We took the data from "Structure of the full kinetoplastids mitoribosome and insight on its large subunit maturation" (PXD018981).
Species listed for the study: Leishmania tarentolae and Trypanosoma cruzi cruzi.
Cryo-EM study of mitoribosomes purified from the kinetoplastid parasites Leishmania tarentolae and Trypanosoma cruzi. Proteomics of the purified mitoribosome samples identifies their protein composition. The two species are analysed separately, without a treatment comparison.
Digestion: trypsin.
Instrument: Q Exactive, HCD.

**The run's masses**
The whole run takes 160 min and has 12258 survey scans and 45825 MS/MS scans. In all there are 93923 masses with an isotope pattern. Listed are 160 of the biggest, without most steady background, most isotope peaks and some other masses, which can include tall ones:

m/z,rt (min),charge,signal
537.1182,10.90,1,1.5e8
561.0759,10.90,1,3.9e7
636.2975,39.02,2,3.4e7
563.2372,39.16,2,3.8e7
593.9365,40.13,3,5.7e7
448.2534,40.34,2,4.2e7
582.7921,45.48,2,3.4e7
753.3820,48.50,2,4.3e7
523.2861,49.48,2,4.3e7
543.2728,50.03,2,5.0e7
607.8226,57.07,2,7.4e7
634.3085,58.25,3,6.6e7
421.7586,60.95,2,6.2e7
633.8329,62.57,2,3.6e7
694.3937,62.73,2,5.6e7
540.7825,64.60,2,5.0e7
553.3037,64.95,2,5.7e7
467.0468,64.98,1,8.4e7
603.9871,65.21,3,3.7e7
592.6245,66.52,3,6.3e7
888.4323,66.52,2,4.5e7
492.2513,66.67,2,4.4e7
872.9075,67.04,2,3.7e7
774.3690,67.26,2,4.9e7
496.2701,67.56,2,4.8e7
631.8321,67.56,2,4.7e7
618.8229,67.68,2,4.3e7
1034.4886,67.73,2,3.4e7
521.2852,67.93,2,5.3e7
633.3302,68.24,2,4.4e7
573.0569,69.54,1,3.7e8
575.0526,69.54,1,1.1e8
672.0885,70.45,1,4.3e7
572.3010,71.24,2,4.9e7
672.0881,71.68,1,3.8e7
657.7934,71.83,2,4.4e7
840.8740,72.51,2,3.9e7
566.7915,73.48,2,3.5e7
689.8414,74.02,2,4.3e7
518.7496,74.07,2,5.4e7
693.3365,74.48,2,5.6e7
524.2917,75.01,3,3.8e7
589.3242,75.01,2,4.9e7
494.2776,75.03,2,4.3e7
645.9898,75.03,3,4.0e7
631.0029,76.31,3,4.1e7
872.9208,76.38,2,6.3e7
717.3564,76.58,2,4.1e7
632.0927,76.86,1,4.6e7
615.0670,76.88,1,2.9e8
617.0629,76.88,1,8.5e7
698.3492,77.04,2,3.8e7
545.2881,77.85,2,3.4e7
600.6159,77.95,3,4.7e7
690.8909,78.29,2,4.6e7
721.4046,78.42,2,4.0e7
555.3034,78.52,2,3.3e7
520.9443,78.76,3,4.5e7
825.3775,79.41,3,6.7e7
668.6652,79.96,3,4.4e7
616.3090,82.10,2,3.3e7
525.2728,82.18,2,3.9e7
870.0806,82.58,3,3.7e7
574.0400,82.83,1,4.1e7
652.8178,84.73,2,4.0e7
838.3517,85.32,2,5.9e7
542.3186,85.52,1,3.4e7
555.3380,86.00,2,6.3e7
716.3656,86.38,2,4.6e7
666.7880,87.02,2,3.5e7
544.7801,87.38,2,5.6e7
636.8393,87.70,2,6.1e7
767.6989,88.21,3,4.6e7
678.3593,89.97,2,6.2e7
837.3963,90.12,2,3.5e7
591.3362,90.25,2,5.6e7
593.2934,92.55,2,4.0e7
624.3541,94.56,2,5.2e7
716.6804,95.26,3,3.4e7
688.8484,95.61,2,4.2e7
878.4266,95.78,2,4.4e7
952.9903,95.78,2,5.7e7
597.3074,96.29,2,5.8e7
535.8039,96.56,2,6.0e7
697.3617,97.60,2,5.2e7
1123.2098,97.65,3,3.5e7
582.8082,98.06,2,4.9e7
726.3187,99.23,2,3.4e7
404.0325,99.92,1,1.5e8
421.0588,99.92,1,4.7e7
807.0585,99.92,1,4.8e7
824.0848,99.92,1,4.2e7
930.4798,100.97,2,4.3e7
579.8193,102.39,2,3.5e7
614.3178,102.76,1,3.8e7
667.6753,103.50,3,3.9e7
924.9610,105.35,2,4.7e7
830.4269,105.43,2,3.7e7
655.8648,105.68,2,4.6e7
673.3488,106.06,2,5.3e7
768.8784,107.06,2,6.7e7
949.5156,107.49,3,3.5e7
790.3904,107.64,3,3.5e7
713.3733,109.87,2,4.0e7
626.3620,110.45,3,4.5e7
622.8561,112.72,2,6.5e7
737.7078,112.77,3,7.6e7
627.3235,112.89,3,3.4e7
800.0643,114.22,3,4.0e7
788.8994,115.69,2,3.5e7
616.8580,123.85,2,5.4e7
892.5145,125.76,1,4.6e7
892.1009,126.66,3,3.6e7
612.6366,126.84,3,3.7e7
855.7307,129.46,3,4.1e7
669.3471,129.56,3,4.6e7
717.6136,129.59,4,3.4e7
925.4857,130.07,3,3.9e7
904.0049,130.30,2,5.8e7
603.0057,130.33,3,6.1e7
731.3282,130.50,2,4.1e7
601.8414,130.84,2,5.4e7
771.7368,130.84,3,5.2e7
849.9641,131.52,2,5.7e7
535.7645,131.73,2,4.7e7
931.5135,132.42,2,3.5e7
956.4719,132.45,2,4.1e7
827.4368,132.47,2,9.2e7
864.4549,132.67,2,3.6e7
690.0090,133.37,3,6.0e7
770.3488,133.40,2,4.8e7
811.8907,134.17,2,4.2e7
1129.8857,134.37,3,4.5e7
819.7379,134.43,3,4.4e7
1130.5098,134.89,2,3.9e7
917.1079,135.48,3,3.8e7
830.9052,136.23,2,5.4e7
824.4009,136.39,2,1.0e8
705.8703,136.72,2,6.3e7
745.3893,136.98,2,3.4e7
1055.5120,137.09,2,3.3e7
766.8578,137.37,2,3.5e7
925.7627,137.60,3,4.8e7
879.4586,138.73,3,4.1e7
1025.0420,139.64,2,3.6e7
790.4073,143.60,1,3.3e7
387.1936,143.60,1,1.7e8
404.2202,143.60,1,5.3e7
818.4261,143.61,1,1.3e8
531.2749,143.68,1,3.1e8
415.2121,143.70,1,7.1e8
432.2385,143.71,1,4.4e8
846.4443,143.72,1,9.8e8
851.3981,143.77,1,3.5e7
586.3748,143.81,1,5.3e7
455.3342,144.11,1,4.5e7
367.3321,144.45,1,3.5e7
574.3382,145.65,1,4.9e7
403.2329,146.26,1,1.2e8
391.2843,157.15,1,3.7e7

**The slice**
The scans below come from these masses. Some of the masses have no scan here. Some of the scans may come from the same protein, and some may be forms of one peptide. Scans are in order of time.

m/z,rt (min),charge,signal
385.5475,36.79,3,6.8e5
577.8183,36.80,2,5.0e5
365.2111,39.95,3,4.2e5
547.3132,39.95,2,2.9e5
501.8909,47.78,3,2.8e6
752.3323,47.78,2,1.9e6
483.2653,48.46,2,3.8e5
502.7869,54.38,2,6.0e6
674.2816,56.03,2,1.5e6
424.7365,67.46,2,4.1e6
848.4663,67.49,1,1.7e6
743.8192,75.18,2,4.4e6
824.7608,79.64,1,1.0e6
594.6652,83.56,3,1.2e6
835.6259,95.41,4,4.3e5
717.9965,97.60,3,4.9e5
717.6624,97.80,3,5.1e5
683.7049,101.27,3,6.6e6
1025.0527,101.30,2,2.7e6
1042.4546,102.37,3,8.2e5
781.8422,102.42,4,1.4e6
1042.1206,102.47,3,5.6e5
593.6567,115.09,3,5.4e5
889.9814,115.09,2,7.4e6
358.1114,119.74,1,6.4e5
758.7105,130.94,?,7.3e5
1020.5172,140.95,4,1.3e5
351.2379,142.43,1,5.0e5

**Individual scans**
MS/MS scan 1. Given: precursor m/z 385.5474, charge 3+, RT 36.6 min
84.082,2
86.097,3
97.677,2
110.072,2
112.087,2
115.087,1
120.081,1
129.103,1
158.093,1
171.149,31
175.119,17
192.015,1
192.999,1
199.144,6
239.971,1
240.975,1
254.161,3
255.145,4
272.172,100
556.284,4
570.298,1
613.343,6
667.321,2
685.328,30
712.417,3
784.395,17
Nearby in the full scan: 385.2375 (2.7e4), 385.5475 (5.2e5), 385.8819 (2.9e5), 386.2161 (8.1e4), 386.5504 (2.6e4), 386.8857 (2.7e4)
Interpreted peaks: 86.097 imm L/I; 112.087 imm R-17; 158.093 y1-17; 175.119 y1; 254.161 y2-18; 255.145 y2-17; 272.172 y2; 613.343 y5; 712.417 y6; 784.395 b8
Top candidate: LNGSAVQNVPR - very high

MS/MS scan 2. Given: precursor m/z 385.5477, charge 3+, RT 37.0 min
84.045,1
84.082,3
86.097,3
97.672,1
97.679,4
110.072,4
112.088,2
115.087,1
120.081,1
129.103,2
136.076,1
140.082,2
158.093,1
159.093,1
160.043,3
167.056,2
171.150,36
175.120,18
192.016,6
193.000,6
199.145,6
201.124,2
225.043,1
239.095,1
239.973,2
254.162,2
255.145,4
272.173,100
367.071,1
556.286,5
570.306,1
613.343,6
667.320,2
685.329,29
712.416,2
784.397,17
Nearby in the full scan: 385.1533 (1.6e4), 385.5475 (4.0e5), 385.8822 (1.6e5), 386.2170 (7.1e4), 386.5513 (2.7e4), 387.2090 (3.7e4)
The same precursor as scan 1 and at about the same time. The peaks in common include that scan's b8, y1, y2, y5 and y6.
Interpreted peaks: 84.045 imm Q-17; 86.097 imm L/I; 112.088 imm R-17; 158.093 y1-17; 175.120 y1; 254.162 y2-18; 255.145 y2-17; 272.173 y2; 613.343 y5; 712.416 y6; 784.397 b8
Top candidate: LNGSAVQNVPR - very high

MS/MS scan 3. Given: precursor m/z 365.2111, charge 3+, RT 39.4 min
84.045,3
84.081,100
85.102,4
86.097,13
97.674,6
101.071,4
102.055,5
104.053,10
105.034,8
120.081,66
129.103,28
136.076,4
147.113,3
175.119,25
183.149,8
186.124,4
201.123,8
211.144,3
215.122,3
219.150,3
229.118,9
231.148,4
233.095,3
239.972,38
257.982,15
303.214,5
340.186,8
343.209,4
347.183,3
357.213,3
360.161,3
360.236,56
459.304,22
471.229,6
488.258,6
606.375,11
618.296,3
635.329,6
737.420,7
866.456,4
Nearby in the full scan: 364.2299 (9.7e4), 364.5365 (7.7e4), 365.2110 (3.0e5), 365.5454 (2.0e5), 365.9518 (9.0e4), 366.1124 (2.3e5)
Interpreted peaks: 84.045 imm E-18; 84.081 imm K-17; 102.055 imm E; 104.053 imm M; 120.081 imm F; 175.119 y1; 186.124 internal GK; 201.123 internal VE-28; 211.144 b2-17; 229.118 internal VE; 303.214 y2; 340.186 b3-17; 343.209 y3-17; 357.213 b3; 360.161 internal VEM; 360.236 y3; 459.304 y4; 471.229 b4-17; 488.258 b4; 606.375 y5; 618.296 b5-17; 635.329 b5; 737.420 y6; 866.456 y7
Top candidate: KVEMFVGKR - very high

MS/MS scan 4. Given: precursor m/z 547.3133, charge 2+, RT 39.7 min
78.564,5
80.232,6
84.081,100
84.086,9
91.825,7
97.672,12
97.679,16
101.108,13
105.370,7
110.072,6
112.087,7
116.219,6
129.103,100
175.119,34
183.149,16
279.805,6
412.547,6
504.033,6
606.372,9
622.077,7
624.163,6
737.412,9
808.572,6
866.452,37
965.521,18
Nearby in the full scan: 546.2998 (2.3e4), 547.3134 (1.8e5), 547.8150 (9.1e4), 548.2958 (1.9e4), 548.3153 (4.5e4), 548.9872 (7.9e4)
The same neutral mass as scan 3, at another charge and at about the same time. Recurring here: that scan's y1, y5, y6 and y7.
Interpreted peaks: 84.081 imm K-17; 101.108 a1; 112.087 imm R-17; 175.119 y1; 606.372 y5; 737.412 y6; 866.452 y7; 965.521 y8
Top candidate: KVEMFVGKR - very high

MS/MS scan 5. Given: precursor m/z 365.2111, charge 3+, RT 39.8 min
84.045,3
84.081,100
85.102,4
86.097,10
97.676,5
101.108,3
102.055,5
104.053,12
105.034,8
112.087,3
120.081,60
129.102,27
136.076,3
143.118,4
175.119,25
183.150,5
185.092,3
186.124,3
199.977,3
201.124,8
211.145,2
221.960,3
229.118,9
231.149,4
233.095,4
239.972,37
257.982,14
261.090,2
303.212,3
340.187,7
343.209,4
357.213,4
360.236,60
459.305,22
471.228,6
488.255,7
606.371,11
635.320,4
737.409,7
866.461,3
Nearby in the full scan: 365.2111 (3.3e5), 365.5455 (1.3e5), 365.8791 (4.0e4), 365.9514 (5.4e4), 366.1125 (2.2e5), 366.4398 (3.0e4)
Same precursor as scan 3 and at about the same time. Recurring here: that scan's b5, y1, y2, y3, y4, y5, y6 and y7.
Interpreted peaks: 84.045 imm E-18; 84.081 imm K-17; 101.108 a1; 102.055 imm E; 104.053 imm M; 112.087 imm R-17; 120.081 imm F; 175.119 y1; 186.124 internal GK; 201.124 internal VE-28; 211.145 b2-17; 229.118 internal VE; 233.095 internal EM-28; 261.090 internal EM; 303.212 y2; 340.187 b3-17; 343.209 y3-17; 357.213 b3; 360.236 y3; 459.305 y4; 471.228 b4-17; 488.255 b4; 606.371 y5; 635.320 b5; 737.409 y6; 866.461 y7
Top candidate: KVEMFVGKR - very high

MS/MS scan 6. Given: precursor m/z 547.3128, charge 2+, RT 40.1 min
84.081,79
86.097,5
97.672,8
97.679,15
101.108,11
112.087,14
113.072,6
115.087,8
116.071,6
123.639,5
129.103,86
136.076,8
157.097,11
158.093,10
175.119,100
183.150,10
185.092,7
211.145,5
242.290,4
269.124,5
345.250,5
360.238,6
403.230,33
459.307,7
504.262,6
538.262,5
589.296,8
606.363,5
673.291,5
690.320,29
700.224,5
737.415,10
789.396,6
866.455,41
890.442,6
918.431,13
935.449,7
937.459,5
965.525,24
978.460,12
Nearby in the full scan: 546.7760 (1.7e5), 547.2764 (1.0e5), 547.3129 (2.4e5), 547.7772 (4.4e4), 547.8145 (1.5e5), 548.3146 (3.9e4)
The same neutral mass as scan 3, in a different charge state. Shared peaks include that scan's y1, y3, y4, y5, y6 and y7.
Interpreted peaks: 84.081 imm K-17; 101.108 a1; 112.087 imm R-17; 158.093 y1-17; 175.119 y1; 211.145 b2-17; 360.238 y3; 459.307 y4; 606.363 y5; 737.415 y6; 866.455 y7; 965.525 y8
Top candidate: KVEMFVGKR - very high

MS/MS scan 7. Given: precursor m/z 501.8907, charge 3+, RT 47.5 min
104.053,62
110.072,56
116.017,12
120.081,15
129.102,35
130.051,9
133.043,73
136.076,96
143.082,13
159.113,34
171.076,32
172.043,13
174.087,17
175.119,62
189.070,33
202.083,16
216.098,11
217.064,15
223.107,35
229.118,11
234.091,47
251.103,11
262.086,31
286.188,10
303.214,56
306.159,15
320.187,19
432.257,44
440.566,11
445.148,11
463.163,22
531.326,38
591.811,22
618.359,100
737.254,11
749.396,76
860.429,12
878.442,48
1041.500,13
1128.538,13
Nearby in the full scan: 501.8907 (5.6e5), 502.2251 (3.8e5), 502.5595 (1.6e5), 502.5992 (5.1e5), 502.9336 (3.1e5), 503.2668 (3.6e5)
Interpreted peaks: 104.053 imm M; 133.043 a1; 136.076 imm Y; 174.087 internal NS-28; 175.119 y1; 202.083 internal NS; 216.098 internal TN; 223.107 internal SY-28; 229.118 internal VE; 234.091 a2; 251.103 internal SY; 262.086 b2; 286.188 y2-17; 303.214 y2; 432.257 y3; 445.148 b4-18; 463.163 b4; 531.326 y4; 618.359 y5; 737.254 b6-18; 749.396 y6; 860.429 y7-18; 878.442 y7; 1041.500 y8; 1128.538 y9
Top candidate: C(cam)TNSYEMSVEKR - very high

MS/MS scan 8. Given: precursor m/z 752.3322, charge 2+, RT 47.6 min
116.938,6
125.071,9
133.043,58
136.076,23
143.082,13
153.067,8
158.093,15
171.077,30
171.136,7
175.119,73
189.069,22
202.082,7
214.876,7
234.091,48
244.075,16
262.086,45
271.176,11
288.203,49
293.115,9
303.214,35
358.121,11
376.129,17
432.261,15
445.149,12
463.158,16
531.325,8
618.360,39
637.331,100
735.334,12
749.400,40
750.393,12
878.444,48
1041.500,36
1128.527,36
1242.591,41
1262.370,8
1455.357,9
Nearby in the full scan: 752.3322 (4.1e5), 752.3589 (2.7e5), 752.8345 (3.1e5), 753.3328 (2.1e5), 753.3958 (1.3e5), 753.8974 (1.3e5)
Same neutral mass as scan 7, in a different charge state and at about the same time. Recurring here: that scan's y2, y3, y4, y5, y6, y7, y8 and y9.
Interpreted peaks: 133.043 a1; 136.076 imm Y; 158.093 y1-17; 175.119 y1; 202.082 internal NS; 234.091 a2; 244.075 b2-18; 262.086 b2; 293.115 internal YE; 303.214 y2; 358.121 b3-18; 376.129 b3; 432.261 y3; 445.149 b4-18; 463.158 b4; 531.325 y4; 618.360 y5; 749.400 y6; 878.444 y7; 1041.500 y8; 1128.527 y9; 1242.591 y10
Top candidate: C(cam)TNSYEMSVEKR - very high

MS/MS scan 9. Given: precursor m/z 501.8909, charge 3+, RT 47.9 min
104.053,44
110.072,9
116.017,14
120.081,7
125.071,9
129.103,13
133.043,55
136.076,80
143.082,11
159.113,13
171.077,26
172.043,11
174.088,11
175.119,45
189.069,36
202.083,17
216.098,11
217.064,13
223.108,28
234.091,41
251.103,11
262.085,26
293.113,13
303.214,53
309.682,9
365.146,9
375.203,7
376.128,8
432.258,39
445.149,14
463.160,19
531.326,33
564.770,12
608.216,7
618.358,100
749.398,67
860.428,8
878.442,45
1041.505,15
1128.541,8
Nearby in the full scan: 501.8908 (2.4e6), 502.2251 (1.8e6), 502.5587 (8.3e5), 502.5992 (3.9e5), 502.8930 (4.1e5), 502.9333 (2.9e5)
The same precursor as scan 7 and at about the same time. The peaks in common include that scan's y2, y3, y4, y5, y6, y7, y8 and y9.
Interpreted peaks: 104.053 imm M; 133.043 a1; 136.076 imm Y; 174.088 internal NS-28; 175.119 y1; 202.083 internal NS; 216.098 internal TN; 223.108 internal SY-28; 234.091 a2; 251.103 internal SY; 262.085 b2; 293.113 internal YE; 303.214 y2; 309.682 y5^2+; 365.146 internal NSY; 375.203 y6^2+; 376.128 b3; 432.258 y3; 445.149 b4-18; 463.160 b4; 531.326 y4; 564.770 y9^2+; 608.216 b5-18; 618.358 y5; 749.398 y6; 860.428 y7-18; 878.442 y7; 1041.505 y8; 1128.541 y9
Top candidate: C(cam)TNSYEMSVEKR - very high

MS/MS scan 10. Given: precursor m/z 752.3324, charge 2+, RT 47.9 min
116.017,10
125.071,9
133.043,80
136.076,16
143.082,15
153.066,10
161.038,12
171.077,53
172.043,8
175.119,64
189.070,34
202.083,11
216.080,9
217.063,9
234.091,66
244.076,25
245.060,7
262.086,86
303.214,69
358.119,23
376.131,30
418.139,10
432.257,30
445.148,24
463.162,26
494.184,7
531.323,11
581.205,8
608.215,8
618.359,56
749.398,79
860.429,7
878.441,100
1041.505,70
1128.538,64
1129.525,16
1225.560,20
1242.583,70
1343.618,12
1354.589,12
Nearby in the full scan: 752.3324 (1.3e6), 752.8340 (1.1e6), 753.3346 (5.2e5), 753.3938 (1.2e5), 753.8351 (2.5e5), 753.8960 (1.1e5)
The same neutral mass as scan 7, in a different charge state and at about the same time. The peaks in common include that scan's y2, y3, y4, y5, y6, y7, y8 and y9.
Interpreted peaks: 133.043 a1; 136.076 imm Y; 175.119 y1; 202.083 internal NS; 234.091 a2; 244.076 b2-18; 262.086 b2; 303.214 y2; 358.119 b3-18; 376.131 b3; 432.257 y3; 445.148 b4-18; 463.162 b4; 531.323 y4; 608.215 b5-18; 618.359 y5; 749.398 y6; 860.429 y7-18; 878.441 y7; 1041.505 y8; 1128.538 y9; 1225.560 y10-17; 1242.583 y10; 1343.618 y11
Top candidate: C(cam)TNSYEMSVEKR - very high

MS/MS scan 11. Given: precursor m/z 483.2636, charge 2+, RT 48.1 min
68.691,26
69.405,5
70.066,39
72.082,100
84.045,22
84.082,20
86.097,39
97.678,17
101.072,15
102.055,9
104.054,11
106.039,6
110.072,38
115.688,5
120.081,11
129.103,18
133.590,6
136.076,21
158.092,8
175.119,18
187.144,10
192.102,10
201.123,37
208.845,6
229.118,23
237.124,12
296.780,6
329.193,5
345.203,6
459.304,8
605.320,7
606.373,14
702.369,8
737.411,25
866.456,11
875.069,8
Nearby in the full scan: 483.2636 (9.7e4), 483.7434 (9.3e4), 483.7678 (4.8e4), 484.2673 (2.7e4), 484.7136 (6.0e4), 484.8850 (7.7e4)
Compared with scan 6, the neutral mass is about 128.10 Da lighter. Recurring here: scan 6's y1, y4, y5, y6 and y7.
Interpreted peaks: 72.082 imm V; 84.045 imm E-18; 84.082 imm K-17; 102.055 imm E; 104.054 imm M; 120.081 imm F; 158.092 y1-17; 175.119 y1; 201.123 a2; 229.118 b2; 459.304 y4; 606.373 y5; 737.411 y6; 866.456 y7
Top candidate: VEMFVGKR - very high

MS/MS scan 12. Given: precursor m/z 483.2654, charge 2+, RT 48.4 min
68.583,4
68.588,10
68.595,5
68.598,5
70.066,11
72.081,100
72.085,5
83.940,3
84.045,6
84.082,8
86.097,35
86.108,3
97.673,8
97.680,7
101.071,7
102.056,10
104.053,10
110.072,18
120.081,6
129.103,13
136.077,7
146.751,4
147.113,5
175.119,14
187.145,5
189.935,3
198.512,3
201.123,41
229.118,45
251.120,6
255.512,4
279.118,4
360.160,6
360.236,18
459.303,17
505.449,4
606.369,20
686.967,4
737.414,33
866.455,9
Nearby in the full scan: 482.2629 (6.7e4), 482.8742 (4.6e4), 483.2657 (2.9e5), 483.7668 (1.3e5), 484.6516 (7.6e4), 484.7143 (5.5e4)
The same precursor as scan 11 and at about the same time. Recurring here: scan 11's b2, y1, y4, y5, y6 and y7.
Interpreted peaks: 72.081 imm V; 84.045 imm E-18; 84.082 imm K-17; 102.056 imm E; 104.053 imm M; 120.081 imm F; 175.119 y1; 201.123 a2; 229.118 b2; 251.120 internal MF-28; 279.118 internal MF; 360.160 b3; 360.236 y3; 459.303 y4; 606.369 y5; 737.414 y6; 866.455 y7
Top candidate: VEMFVGKR - very high

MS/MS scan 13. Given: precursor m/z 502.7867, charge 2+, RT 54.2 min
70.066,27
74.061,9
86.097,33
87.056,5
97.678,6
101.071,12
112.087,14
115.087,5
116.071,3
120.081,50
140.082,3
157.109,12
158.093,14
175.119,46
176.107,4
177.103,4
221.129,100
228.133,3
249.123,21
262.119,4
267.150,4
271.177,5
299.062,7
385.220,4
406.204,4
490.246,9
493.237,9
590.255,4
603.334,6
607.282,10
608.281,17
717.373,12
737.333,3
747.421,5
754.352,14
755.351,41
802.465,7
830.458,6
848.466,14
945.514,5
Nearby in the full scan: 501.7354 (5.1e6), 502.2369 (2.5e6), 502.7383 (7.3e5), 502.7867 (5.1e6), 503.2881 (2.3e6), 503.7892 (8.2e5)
Interpreted peaks: 74.061 imm T; 86.097 imm L/I; 87.056 imm N; 112.087 imm R-17; 157.109 y1-18; 158.093 y1-17; 175.119 y1; 271.177 y2-17; 385.220 y3-17; 490.246 b4; 603.334 b5; 717.373 b6; 747.421 y6; 802.465 a7; 830.458 b7; 848.466 y7
Top candidate: RTTMLNLR - very high
Likely co-fragmented peptide: TFFNSSGSR/2 at m/z 501.74, with 249.123 b2; 406.204 y4; 493.237 y5; 607.282 y6; 754.352 y7

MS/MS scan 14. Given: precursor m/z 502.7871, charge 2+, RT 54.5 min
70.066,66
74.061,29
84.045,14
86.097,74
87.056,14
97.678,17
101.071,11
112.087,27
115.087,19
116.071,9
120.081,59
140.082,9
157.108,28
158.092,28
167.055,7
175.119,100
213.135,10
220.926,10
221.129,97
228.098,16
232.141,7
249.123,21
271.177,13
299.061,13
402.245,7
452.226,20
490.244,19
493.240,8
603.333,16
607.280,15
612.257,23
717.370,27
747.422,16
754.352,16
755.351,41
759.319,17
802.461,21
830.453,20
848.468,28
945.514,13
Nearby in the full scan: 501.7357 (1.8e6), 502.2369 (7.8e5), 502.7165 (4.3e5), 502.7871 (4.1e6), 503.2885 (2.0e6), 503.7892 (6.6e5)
Same precursor as scan 13 and at about the same time. Recurring here: scan 13's b4, b5, b6, b7, y1, y6 and y7.
Interpreted peaks: 74.061 imm T; 86.097 imm L/I; 87.056 imm N; 112.087 imm R-17; 157.108 y1-18; 158.092 y1-17; 175.119 y1; 271.177 y2-17; 402.245 y3; 490.244 b4; 603.333 b5; 717.370 b6; 747.422 y6; 802.461 a7; 830.453 b7; 848.468 y7
Top candidate: RTTMLNLR - very high

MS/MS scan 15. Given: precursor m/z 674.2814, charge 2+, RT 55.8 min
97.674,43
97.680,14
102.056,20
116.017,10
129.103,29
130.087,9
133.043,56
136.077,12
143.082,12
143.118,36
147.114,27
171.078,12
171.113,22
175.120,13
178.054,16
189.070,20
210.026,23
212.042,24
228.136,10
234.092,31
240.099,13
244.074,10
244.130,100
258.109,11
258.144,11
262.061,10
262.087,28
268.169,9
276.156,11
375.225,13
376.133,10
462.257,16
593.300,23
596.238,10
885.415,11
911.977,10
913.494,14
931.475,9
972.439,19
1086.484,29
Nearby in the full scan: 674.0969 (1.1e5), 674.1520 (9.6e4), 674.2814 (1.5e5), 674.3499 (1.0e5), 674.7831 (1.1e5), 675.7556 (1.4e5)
Compared with scan 8, this peptide measures about 156.10 Da lighter. The peaks in common include scan 8's b2 and b3. Shifted by that mass: that scan's y2 to 147.114 (y1 here), y3 to 276.156 (y2 here), y4 to 375.225 (y3 here), y5 to 462.257 (y4 here), y6 to 593.300 (y5 here).
Interpreted peaks: 102.056 imm E; 129.103 y1-18; 130.087 y1-17; 133.043 a1; 136.077 imm Y; 147.114 y1; 234.092 a2; 244.074 b2-18; 258.144 y2-18; 262.087 b2; 276.156 y2; 375.225 y3; 376.133 b3; 462.257 y4; 593.300 y5; 885.415 y7; 972.439 y8; 1086.484 y9
Top candidate: C(cam)TNSYEMSVEK - very high

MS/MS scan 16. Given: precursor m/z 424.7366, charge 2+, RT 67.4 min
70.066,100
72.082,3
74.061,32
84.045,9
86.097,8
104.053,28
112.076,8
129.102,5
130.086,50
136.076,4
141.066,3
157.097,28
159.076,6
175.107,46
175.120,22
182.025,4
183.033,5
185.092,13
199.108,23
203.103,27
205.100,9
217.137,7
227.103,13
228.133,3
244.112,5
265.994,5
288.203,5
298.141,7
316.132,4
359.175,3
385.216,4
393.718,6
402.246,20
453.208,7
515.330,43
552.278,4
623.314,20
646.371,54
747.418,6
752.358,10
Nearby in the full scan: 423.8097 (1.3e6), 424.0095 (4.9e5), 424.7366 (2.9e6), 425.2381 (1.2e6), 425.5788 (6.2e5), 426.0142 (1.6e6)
Relative to scan 14, the neutral mass is about 156.10 Da lighter. Recurring here: scan 14's y1, y3 and y6.
Interpreted peaks: 74.061 a1; 86.097 imm L/I; 104.053 imm M; 175.107 a2; 175.120 y1; 185.092 b2-18; 203.103 b2; 228.133 internal LN; 288.203 y2; 316.132 b3-18; 359.175 internal MLN; 385.216 y3-17; 402.246 y3; 515.330 y4; 646.371 y5; 747.418 y6
Top candidate: TTMLNLR - very high

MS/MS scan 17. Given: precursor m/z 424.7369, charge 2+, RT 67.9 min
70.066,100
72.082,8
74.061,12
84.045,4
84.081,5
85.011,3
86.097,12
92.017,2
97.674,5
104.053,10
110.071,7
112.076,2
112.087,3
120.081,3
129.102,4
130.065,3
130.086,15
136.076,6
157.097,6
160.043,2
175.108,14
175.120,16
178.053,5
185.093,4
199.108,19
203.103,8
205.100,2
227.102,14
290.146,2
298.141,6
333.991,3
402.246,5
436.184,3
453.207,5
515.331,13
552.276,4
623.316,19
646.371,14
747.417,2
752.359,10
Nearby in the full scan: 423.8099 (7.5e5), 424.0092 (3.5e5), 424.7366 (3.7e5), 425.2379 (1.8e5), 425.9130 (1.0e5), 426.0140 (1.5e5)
The same precursor as scan 16. The peaks in common include that scan's b2, y1, y3, y4, y5 and y6.
Interpreted peaks: 74.061 a1; 86.097 imm L/I; 104.053 imm M; 112.087 imm R-17; 175.108 a2; 175.120 y1; 185.093 b2-18; 203.103 b2; 402.246 y3; 515.331 y4; 646.371 y5; 747.417 y6
Top candidate: TTMLNLR - very high

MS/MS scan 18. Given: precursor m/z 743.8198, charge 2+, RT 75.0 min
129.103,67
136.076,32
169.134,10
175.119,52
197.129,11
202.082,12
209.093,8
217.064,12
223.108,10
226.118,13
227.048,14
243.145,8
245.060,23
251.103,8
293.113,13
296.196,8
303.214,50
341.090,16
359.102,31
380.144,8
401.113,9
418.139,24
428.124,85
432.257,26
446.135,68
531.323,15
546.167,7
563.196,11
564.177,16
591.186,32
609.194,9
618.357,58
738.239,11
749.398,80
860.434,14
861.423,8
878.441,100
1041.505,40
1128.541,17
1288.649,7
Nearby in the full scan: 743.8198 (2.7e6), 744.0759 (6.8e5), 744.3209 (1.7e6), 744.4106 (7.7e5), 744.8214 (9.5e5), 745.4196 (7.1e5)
Relative to scan 8, the neutral mass is about 17.02 Da lighter. Recurring here: scan 8's y2, y3, y4, y5, y6, y7, y8 and y9. Shifted by that mass: that scan's b2 to 245.060, b3 to 359.102, b4 to 446.135.
Interpreted peaks: 136.076 imm Y; 175.119 y1; 202.082 internal NS; 217.064 a2; 223.108 internal SY-28; 227.048 b2-18; 245.060 b2; 251.103 internal SY; 293.113 internal YE; 303.214 y2; 341.090 b3-18; 359.102 b3; 380.144 internal SYE; 418.139 a4; 428.124 b4-18; 432.257 y3; 446.135 b4; 531.323 y4; 591.186 b5-18; 609.194 b5; 618.357 y5; 738.239 b6; 749.398 y6; 860.434 y7-18; 878.441 y7; 1041.505 y8; 1128.541 y9
Top candidate: C(pyrocam)TNSYEMSVEKR - moderate

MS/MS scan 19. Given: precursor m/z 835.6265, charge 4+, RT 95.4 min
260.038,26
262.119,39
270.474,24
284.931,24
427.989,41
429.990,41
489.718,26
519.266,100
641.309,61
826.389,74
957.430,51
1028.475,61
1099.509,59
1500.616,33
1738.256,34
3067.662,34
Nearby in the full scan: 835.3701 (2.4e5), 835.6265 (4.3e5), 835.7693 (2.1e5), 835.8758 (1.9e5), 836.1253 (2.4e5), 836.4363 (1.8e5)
Interpreted peaks: 262.119 internal FN; 641.309 y6; 826.389 y8; 957.430 y9; 1028.475 y10; 1099.509 y11
Top candidate: GRGC(cam)PVC(cam)EDRELSASMAFNTAAMNAGNAHSR via the M+2 peak - low

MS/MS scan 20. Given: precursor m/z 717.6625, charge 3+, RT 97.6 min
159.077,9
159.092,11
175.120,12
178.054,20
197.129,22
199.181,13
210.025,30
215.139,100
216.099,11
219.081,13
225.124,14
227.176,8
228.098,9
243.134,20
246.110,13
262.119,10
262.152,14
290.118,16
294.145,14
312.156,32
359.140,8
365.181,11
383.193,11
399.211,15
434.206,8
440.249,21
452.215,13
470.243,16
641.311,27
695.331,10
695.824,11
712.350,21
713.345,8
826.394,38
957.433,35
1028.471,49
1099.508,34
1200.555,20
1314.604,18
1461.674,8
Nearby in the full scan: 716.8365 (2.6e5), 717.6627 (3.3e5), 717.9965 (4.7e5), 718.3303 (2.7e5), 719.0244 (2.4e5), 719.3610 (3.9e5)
Interpreted peaks: 159.077 internal SA; 175.120 y1; 215.139 a2; 216.099 internal NT; 219.081 internal SM; 225.124 b2-18; 228.098 internal SAS-18; 243.134 b2; 246.110 internal SAS; 262.119 internal FN; 262.152 y2; 290.118 internal ASM; 312.156 b3-18; 383.193 b4-18; 399.211 y3; 434.206 internal AFNT; 641.311 y6; 695.331 y7-17; 712.350 y7; 826.394 y8; 957.433 y9; 1028.471 y10; 1099.508 y11; 1200.555 y12; 1314.604 y13; 1461.674 y14
Top candidate: ELSASMAFNTAAMNAGNAHSR - very high

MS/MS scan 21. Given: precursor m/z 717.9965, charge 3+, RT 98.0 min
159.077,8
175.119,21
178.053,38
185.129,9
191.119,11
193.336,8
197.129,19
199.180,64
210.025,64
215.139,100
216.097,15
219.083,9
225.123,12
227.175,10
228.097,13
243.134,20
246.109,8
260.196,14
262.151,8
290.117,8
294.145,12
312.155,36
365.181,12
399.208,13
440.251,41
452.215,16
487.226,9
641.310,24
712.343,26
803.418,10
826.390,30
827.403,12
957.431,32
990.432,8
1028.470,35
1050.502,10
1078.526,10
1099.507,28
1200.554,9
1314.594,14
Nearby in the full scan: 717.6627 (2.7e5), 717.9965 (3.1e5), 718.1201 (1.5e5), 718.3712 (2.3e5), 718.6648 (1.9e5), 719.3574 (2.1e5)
Interpreted peaks: 159.077 internal SA; 175.119 y1; 215.139 a2; 216.097 internal NT; 225.123 b2-18; 228.097 internal SAS-18; 243.134 b2; 246.109 internal SAS; 262.151 y2; 290.117 internal ASM; 312.155 b3-18; 399.208 y3; 641.310 y6; 712.343 y7; 826.390 y8; 957.431 y9; 1028.470 y10; 1099.507 y11; 1200.554 y12; 1314.594 y13
Top candidate: ELSASMAFNTAAMNAGNAHSR via the M+1 peak - very high

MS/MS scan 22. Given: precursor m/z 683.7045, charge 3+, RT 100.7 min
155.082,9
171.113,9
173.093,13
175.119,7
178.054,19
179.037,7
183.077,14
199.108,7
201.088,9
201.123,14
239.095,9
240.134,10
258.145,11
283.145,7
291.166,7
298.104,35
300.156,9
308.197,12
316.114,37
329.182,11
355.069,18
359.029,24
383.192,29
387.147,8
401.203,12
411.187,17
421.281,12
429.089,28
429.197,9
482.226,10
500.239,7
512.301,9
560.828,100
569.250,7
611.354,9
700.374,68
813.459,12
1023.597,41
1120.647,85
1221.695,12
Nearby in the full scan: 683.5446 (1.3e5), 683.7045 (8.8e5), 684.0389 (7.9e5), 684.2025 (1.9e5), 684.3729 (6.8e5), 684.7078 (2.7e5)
Interpreted peaks: 155.082 internal PG; 171.113 internal VA; 173.093 a2; 175.119 y1; 183.077 b2-18; 199.108 internal TP; 201.088 b2; 240.134 internal EK-18; 258.145 internal EK; 298.104 b3-18; 300.156 internal ADI; 308.197 internal PPL; 316.114 b3; 329.182 internal ASVA; 401.203 a4; 411.187 b4-18; 421.281 internal PPLL; 429.197 b4; 482.226 b5-18; 500.239 b5; 512.301 y9^2+; 560.828 y10^2+; 611.354 y11^2+; 700.374 y6; 813.459 y7; 1023.597 y9; 1120.647 y10; 1221.695 y11
Top candidate: EADIASVAATPPLLPGEKNR - very high

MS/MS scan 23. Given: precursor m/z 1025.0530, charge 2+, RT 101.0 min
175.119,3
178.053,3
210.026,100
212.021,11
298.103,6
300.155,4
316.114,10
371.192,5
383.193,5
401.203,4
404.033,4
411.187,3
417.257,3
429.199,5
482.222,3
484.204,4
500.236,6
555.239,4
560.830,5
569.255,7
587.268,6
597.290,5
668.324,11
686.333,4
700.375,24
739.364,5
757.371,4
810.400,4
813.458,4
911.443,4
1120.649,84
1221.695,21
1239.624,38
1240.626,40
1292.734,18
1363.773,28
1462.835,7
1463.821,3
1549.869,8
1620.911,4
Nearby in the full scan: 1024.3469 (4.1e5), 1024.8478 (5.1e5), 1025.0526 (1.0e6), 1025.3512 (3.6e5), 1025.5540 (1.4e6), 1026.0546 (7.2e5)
Same neutral mass as scan 22, at another charge and at about the same time. The peaks in common include scan 22's b4, b5, y1, y6, y7, y10, y10^2+ and y11.
Interpreted peaks: 175.119 y1; 298.103 b3-18; 300.155 internal ADI; 316.114 b3; 371.192 internal ADIA; 401.203 a4; 411.187 b4-18; 417.257 y3; 429.199 b4; 482.222 b5-18; 500.236 b5; 560.830 y10^2+; 569.255 b6-18; 587.268 b6; 668.324 b7-18; 686.333 b7; 700.375 y6; 739.364 b8-18; 757.371 b8; 810.400 b9-18; 813.458 y7; 911.443 b10-18; 1120.649 y10; 1221.695 y11; 1292.734 y12; 1363.773 y13; 1462.835 y14; 1549.869 y15; 1620.911 y16
Top candidate: EADIASVAATPPLLPGEKNR - very high

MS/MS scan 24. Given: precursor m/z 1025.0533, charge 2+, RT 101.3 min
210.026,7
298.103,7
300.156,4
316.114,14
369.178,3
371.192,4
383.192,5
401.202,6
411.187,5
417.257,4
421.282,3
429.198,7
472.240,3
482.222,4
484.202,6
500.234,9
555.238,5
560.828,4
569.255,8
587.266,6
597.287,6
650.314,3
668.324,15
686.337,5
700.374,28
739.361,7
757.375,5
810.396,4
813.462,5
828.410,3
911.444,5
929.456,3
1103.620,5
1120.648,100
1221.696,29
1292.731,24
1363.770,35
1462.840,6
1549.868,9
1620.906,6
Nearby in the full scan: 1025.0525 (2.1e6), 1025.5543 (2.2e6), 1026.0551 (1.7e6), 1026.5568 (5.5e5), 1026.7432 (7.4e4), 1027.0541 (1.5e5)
The same neutral mass as scan 22, in a different charge state. Recurring here: that scan's b3, b4, b5, y6, y7, y10, y10^2+ and y11.
Interpreted peaks: 298.103 b3-18; 300.156 internal ADI; 316.114 b3; 371.192 internal ADIA; 401.202 a4; 411.187 b4-18; 417.257 y3; 421.282 internal PPLL; 429.198 b4; 472.240 a5; 482.222 b5-18; 500.234 b5; 560.828 y10^2+; 569.255 b6-18; 587.266 b6; 668.324 b7-18; 686.337 b7; 700.374 y6; 739.361 b8-18; 757.375 b8; 810.396 b9-18; 813.462 y7; 828.410 b9; 911.444 b10-18; 929.456 b10; 1103.620 y10-17; 1120.648 y10; 1221.696 y11; 1292.731 y12; 1363.770 y13; 1462.840 y14; 1549.868 y15; 1620.906 y16
Top candidate: EADIASVAATPPLLPGEKNR - very high

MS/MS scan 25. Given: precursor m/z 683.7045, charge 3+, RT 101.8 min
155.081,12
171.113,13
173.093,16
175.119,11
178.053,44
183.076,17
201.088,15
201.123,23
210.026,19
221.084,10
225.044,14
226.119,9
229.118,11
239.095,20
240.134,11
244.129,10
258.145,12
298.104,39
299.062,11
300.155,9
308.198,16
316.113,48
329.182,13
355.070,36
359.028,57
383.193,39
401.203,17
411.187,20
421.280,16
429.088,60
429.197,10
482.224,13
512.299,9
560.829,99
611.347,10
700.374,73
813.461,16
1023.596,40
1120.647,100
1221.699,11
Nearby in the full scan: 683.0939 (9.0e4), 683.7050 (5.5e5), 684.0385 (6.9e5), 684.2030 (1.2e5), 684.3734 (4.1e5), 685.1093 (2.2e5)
Same precursor as scan 22. The peaks in common include that scan's y6, y7, y9, y9^2+, y10, y10^2+, y11 and y11^2+.
Interpreted peaks: 155.081 internal PG; 171.113 internal VA; 173.093 a2; 175.119 y1; 183.076 b2-18; 201.088 b2; 201.123 internal DI-28; 226.119 internal AAT-18; 229.118 internal DI; 240.134 internal EK-18; 244.129 internal AAT; 258.145 internal EK; 298.104 b3-18; 300.155 internal ADI; 308.198 internal PPL; 316.113 b3; 329.182 internal ASVA; 401.203 a4; 411.187 b4-18; 421.280 internal PPLL; 429.197 b4; 482.224 b5-18; 512.299 y9^2+; 560.829 y10^2+; 611.347 y11^2+; 700.374 y6; 813.461 y7; 1023.596 y9; 1120.647 y10; 1221.699 y11
Top candidate: EADIASVAATPPLLPGEKNR - high

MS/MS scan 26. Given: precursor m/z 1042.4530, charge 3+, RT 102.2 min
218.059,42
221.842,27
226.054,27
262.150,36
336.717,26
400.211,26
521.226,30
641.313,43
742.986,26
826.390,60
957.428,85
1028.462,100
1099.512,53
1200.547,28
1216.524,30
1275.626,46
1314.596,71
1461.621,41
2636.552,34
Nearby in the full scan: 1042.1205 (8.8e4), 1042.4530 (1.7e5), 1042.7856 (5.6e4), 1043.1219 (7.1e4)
Interpreted peaks: 218.059 b2; 262.150 y2; 641.313 y6; 826.390 y8; 957.428 y9; 1028.462 y10; 1099.512 y11; 1200.547 y12; 1216.524 b10; 1314.596 y13; 1461.621 b13
Top candidate: GC(cam)PVC(cam)EDRELSASMAFNTAAMNAGNAHSR via the M+1 peak - high

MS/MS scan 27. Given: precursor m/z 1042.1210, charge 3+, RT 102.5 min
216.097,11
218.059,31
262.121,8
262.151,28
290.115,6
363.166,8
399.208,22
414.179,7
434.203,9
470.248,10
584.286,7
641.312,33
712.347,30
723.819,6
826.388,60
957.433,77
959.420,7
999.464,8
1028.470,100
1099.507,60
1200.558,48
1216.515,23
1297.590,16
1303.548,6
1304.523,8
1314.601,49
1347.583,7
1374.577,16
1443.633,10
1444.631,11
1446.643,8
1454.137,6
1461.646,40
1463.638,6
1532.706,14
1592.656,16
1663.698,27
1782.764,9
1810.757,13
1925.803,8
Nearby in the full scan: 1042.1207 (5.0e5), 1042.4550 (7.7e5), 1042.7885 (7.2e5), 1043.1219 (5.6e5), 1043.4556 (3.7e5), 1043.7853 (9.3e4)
Relative to scan 20, the neutral mass is about 973.38 Da heavier. The peaks in common include scan 20's y7, y8, y9, y10, y11, y12, y13 and y14. Shifted by that mass: that scan's b2 to 1216.515 (b10 here).
Interpreted peaks: 216.097 internal NT; 218.059 b2; 262.121 internal FN; 262.151 y2; 290.115 internal ASM; 363.166 internal FNT; 399.208 y3; 414.179 b4; 434.203 internal AFNT; 470.248 y4; 584.286 y5; 641.312 y6; 712.347 y7; 826.388 y8; 957.433 y9; 1028.470 y10; 1099.507 y11; 1200.558 y12; 1216.515 b10; 1297.590 y13-17; 1303.548 b11; 1314.601 y13; 1347.583 y25-17^2+; 1374.577 b12; 1443.633 y14-18; 1444.631 y14-17; 1454.137 y27^2+; 1461.646 y14; 1532.706 y15; 1592.656 b14; 1663.698 b15; 1782.764 a16; 1810.757 b16
Top candidate: GC(cam)PVC(cam)EDRELSASMAFNTAAMNAGNAHSR - very high

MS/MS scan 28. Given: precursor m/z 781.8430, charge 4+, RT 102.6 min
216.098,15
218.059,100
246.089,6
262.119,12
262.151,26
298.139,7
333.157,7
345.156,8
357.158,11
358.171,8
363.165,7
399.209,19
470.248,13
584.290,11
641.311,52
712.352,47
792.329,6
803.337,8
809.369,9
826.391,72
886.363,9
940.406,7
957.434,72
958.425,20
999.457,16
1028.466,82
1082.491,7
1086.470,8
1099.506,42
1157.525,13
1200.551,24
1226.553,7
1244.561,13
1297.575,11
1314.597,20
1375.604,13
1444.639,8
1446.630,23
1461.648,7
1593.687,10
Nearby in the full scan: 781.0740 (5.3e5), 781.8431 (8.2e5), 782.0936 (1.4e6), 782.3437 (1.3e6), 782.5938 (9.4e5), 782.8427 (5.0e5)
The same neutral mass as scan 27, at another charge and at about the same time. Shared peaks include scan 27's y6, y7, y8, y9, y10, y11, y12 and y13.
Interpreted peaks: 216.098 internal NT; 218.059 b2; 246.089 internal MN; 262.119 internal FN; 262.151 y2; 333.157 internal AFN; 345.156 internal FNT-18; 357.158 internal C(cam)PV; 358.171 internal NTAA; 363.165 internal FNT; 399.209 y3; 470.248 y4; 584.290 y5; 641.311 y6; 712.352 y7; 809.369 y8-17; 826.391 y8; 940.406 y9-17; 957.434 y9; 1028.466 y10; 1082.491 y11-17; 1099.506 y11; 1200.551 y12; 1297.575 y13-17; 1314.597 y13; 1444.639 y14-17
Top candidate: GC(cam)PVC(cam)EDRELSASMAFNTAAMNAGNAHSR - very high

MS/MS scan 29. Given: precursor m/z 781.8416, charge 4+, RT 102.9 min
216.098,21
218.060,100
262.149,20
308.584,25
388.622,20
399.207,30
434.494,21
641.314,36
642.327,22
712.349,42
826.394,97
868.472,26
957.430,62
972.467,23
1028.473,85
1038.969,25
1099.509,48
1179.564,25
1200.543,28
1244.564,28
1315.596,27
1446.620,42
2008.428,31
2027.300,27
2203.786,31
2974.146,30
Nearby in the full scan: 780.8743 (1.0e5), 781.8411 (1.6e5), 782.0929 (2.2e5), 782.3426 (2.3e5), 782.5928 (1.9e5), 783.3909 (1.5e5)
The same neutral mass as scan 27, at another charge and at about the same time. The peaks in common include scan 27's y3, y6, y7, y8, y9, y10, y11 and y12.
Interpreted peaks: 216.098 internal NT; 218.060 b2; 262.149 y2; 399.207 y3; 641.314 y6; 712.349 y7; 826.394 y8; 957.430 y9; 1028.473 y10; 1099.509 y11; 1200.543 y12
Top candidate: GC(cam)PVC(cam)EDRELSASMAFNTAAMNAGNAHSR - high

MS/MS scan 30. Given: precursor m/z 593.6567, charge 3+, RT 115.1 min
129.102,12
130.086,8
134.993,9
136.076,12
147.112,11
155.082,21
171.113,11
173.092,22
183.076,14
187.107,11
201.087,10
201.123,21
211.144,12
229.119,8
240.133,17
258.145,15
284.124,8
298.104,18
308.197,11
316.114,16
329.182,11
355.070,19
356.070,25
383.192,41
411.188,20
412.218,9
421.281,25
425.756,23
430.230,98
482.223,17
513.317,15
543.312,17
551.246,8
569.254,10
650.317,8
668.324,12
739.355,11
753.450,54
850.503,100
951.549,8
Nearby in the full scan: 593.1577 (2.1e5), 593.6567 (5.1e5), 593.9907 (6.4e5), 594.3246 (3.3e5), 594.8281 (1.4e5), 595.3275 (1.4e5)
Relative to scan 23, this peptide measures about 270.14 Da lighter. The peaks in common include that scan's b3. Moved by the same mass, divided by the ion's charge: scan 23's y3 to 147.112 (y1 here), y6 to 430.230 (y4 here), y7 to 543.312 (y5 here), y10 to 850.503 (y8 here), y10^2+ to 425.756 (y8^2+ here).
Interpreted peaks: 129.102 y1-18; 130.086 y1-17; 147.112 y1; 155.082 internal PG; 171.113 internal VA; 173.092 a2; 183.076 b2-18; 187.107 internal SV; 201.087 b2; 201.123 internal DI-28; 211.144 internal PL; 229.119 internal DI; 258.145 y2-18; 284.124 internal PGE; 298.104 b3-18; 308.197 internal PPL; 316.114 b3; 329.182 internal ASVA; 411.188 b4-18; 412.218 y4-18; 421.281 internal PPLL; 425.756 y8^2+; 430.230 y4; 482.223 b5-18; 543.312 y5; 569.254 b6-18; 668.324 b7-18; 739.355 b8-18; 753.450 y7; 850.503 y8; 951.549 y9
Top candidate: EADIASVAATPPLLPGEK - high

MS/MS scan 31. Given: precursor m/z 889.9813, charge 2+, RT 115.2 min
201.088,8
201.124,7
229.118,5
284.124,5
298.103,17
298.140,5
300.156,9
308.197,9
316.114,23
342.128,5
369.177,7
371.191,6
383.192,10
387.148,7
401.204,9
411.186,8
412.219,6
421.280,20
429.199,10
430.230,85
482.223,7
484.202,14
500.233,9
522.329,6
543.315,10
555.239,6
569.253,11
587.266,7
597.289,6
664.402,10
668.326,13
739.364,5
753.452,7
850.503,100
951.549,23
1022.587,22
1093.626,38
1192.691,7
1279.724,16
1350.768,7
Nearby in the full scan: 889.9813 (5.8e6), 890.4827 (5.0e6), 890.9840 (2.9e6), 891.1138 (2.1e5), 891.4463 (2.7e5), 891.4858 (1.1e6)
The same neutral mass as scan 30, at another charge and at about the same time. The peaks in common include scan 30's b2, b3, y4, y5, y7, y8 and y9.
Interpreted peaks: 201.088 b2; 201.124 internal DI-28; 229.118 internal DI; 284.124 internal PGE; 298.103 b3-18; 300.156 internal ADI; 308.197 internal PPL; 316.114 b3; 371.191 internal ADIA; 401.204 a4; 411.186 b4-18; 412.219 y4-18; 421.280 internal PPLL; 429.199 b4; 430.230 y4; 482.223 b5-18; 500.233 b5; 543.315 y5; 569.253 b6-18; 587.266 b6; 668.326 b7-18; 739.364 b8-18; 753.452 y7; 850.503 y8; 951.549 y9; 1022.587 y10; 1093.626 y11; 1192.691 y12; 1279.724 y13; 1350.768 y14
Top candidate: EADIASVAATPPLLPGEK - very high

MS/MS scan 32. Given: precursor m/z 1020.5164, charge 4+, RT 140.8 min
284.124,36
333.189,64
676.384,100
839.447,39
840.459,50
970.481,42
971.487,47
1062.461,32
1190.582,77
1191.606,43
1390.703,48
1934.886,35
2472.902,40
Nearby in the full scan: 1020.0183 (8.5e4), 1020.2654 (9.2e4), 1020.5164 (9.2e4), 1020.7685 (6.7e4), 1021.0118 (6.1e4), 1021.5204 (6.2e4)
Interpreted peaks: 284.124 internal APD; 333.189 y2; 676.384 y5; 839.447 y6; 970.481 y7; 971.487 y7 M+1; 1190.582 y9; 1390.703 y11
Top candidate: VAAPDIAAEWDQEKNPLHLYPDIVSIGYMYPVFWK via the M+3 peak - low

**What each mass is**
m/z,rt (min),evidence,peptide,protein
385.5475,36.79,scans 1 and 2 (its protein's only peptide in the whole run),LNGSAVQNVPR,Uncharacterized protein (A0A2V2UY61) (rests on one peptide)
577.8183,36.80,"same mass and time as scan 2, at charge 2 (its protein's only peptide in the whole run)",LNGSAVQNVPR,Uncharacterized protein (A0A2V2UY61) (rests on one peptide)
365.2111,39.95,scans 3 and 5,KVEMFVGKR,Treble clef zinc finger domain-containing protein (A0A640KTN6)
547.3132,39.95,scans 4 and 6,KVEMFVGKR,Treble clef zinc finger domain-containing protein (A0A640KTN6)
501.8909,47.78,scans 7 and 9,C(cam)TNSYEMSVEKR,Treble clef zinc finger domain-containing protein (A0A640KTN6)
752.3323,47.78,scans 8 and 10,C(cam)TNSYEMSVEKR,Treble clef zinc finger domain-containing protein (A0A640KTN6)
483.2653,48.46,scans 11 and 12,VEMFVGKR,Treble clef zinc finger domain-containing protein (A0A640KTN6)
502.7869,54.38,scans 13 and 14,RTTMLNLR,Treble clef zinc finger domain-containing protein (A0A640KTN6)
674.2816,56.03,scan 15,C(cam)TNSYEMSVEK,Treble clef zinc finger domain-containing protein (A0A640KTN6)
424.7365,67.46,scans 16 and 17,TTMLNLR,Treble clef zinc finger domain-containing protein (A0A640KTN6)
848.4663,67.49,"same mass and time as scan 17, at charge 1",TTMLNLR,Treble clef zinc finger domain-containing protein (A0A640KTN6)
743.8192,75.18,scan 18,C(pyrocam)TNSYEMSVEKR (uncertain),"Treble clef zinc finger domain-containing protein (A0A640KTN6), if the peptide is right"
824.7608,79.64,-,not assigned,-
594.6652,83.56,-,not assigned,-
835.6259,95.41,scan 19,GRGC(cam)PVC(cam)EDRELSASMAFNTAAMNAGNAHSR via the M+2 peak (uncertain),"Treble clef zinc finger domain-containing protein (A0A640KTN6), if the peptide is right"
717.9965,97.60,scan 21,ELSASMAFNTAAMNAGNAHSR via the M+1 peak,Treble clef zinc finger domain-containing protein (A0A640KTN6)
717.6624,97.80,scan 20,ELSASMAFNTAAMNAGNAHSR,Treble clef zinc finger domain-containing protein (A0A640KTN6)
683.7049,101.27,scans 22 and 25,EADIASVAATPPLLPGEKNR,Treble clef zinc finger domain-containing protein (A0A640KTN6)
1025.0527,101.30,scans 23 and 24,EADIASVAATPPLLPGEKNR,Treble clef zinc finger domain-containing protein (A0A640KTN6)
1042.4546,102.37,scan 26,GC(cam)PVC(cam)EDRELSASMAFNTAAMNAGNAHSR via the M+1 peak,Treble clef zinc finger domain-containing protein (A0A640KTN6)
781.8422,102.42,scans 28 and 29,GC(cam)PVC(cam)EDRELSASMAFNTAAMNAGNAHSR,Treble clef zinc finger domain-containing protein (A0A640KTN6)
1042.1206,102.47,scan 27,GC(cam)PVC(cam)EDRELSASMAFNTAAMNAGNAHSR,Treble clef zinc finger domain-containing protein (A0A640KTN6)
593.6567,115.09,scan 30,EADIASVAATPPLLPGEK,Treble clef zinc finger domain-containing protein (A0A640KTN6)
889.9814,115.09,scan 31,EADIASVAATPPLLPGEK,Treble clef zinc finger domain-containing protein (A0A640KTN6)
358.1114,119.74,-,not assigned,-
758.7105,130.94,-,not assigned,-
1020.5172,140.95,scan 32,VAAPDIAAEWDQEKNPLHLYPDIVSIGYMYPVFWK via the M+3 peak (uncertain),"Treble clef zinc finger domain-containing protein (A0A640KTN6), if the peptide is right"
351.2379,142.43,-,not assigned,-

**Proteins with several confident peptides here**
- Scans 3, 4, 5, 6, 7, 8, 9, 10, 11, 12, 13, 14, 15, 16, 17, 20, 21, 22, 23, 24, 25, 26, 27, 28, 29, 30 and 31: 10 peptides of Treble clef zinc finger domain-containing protein (LtaPh_3431800, A0A640KTN6). These scans cover residues 80-88, 135-146, 152-200 and 206-213 of its 216 residues. Scans 18, 19 and 32 may belong here too.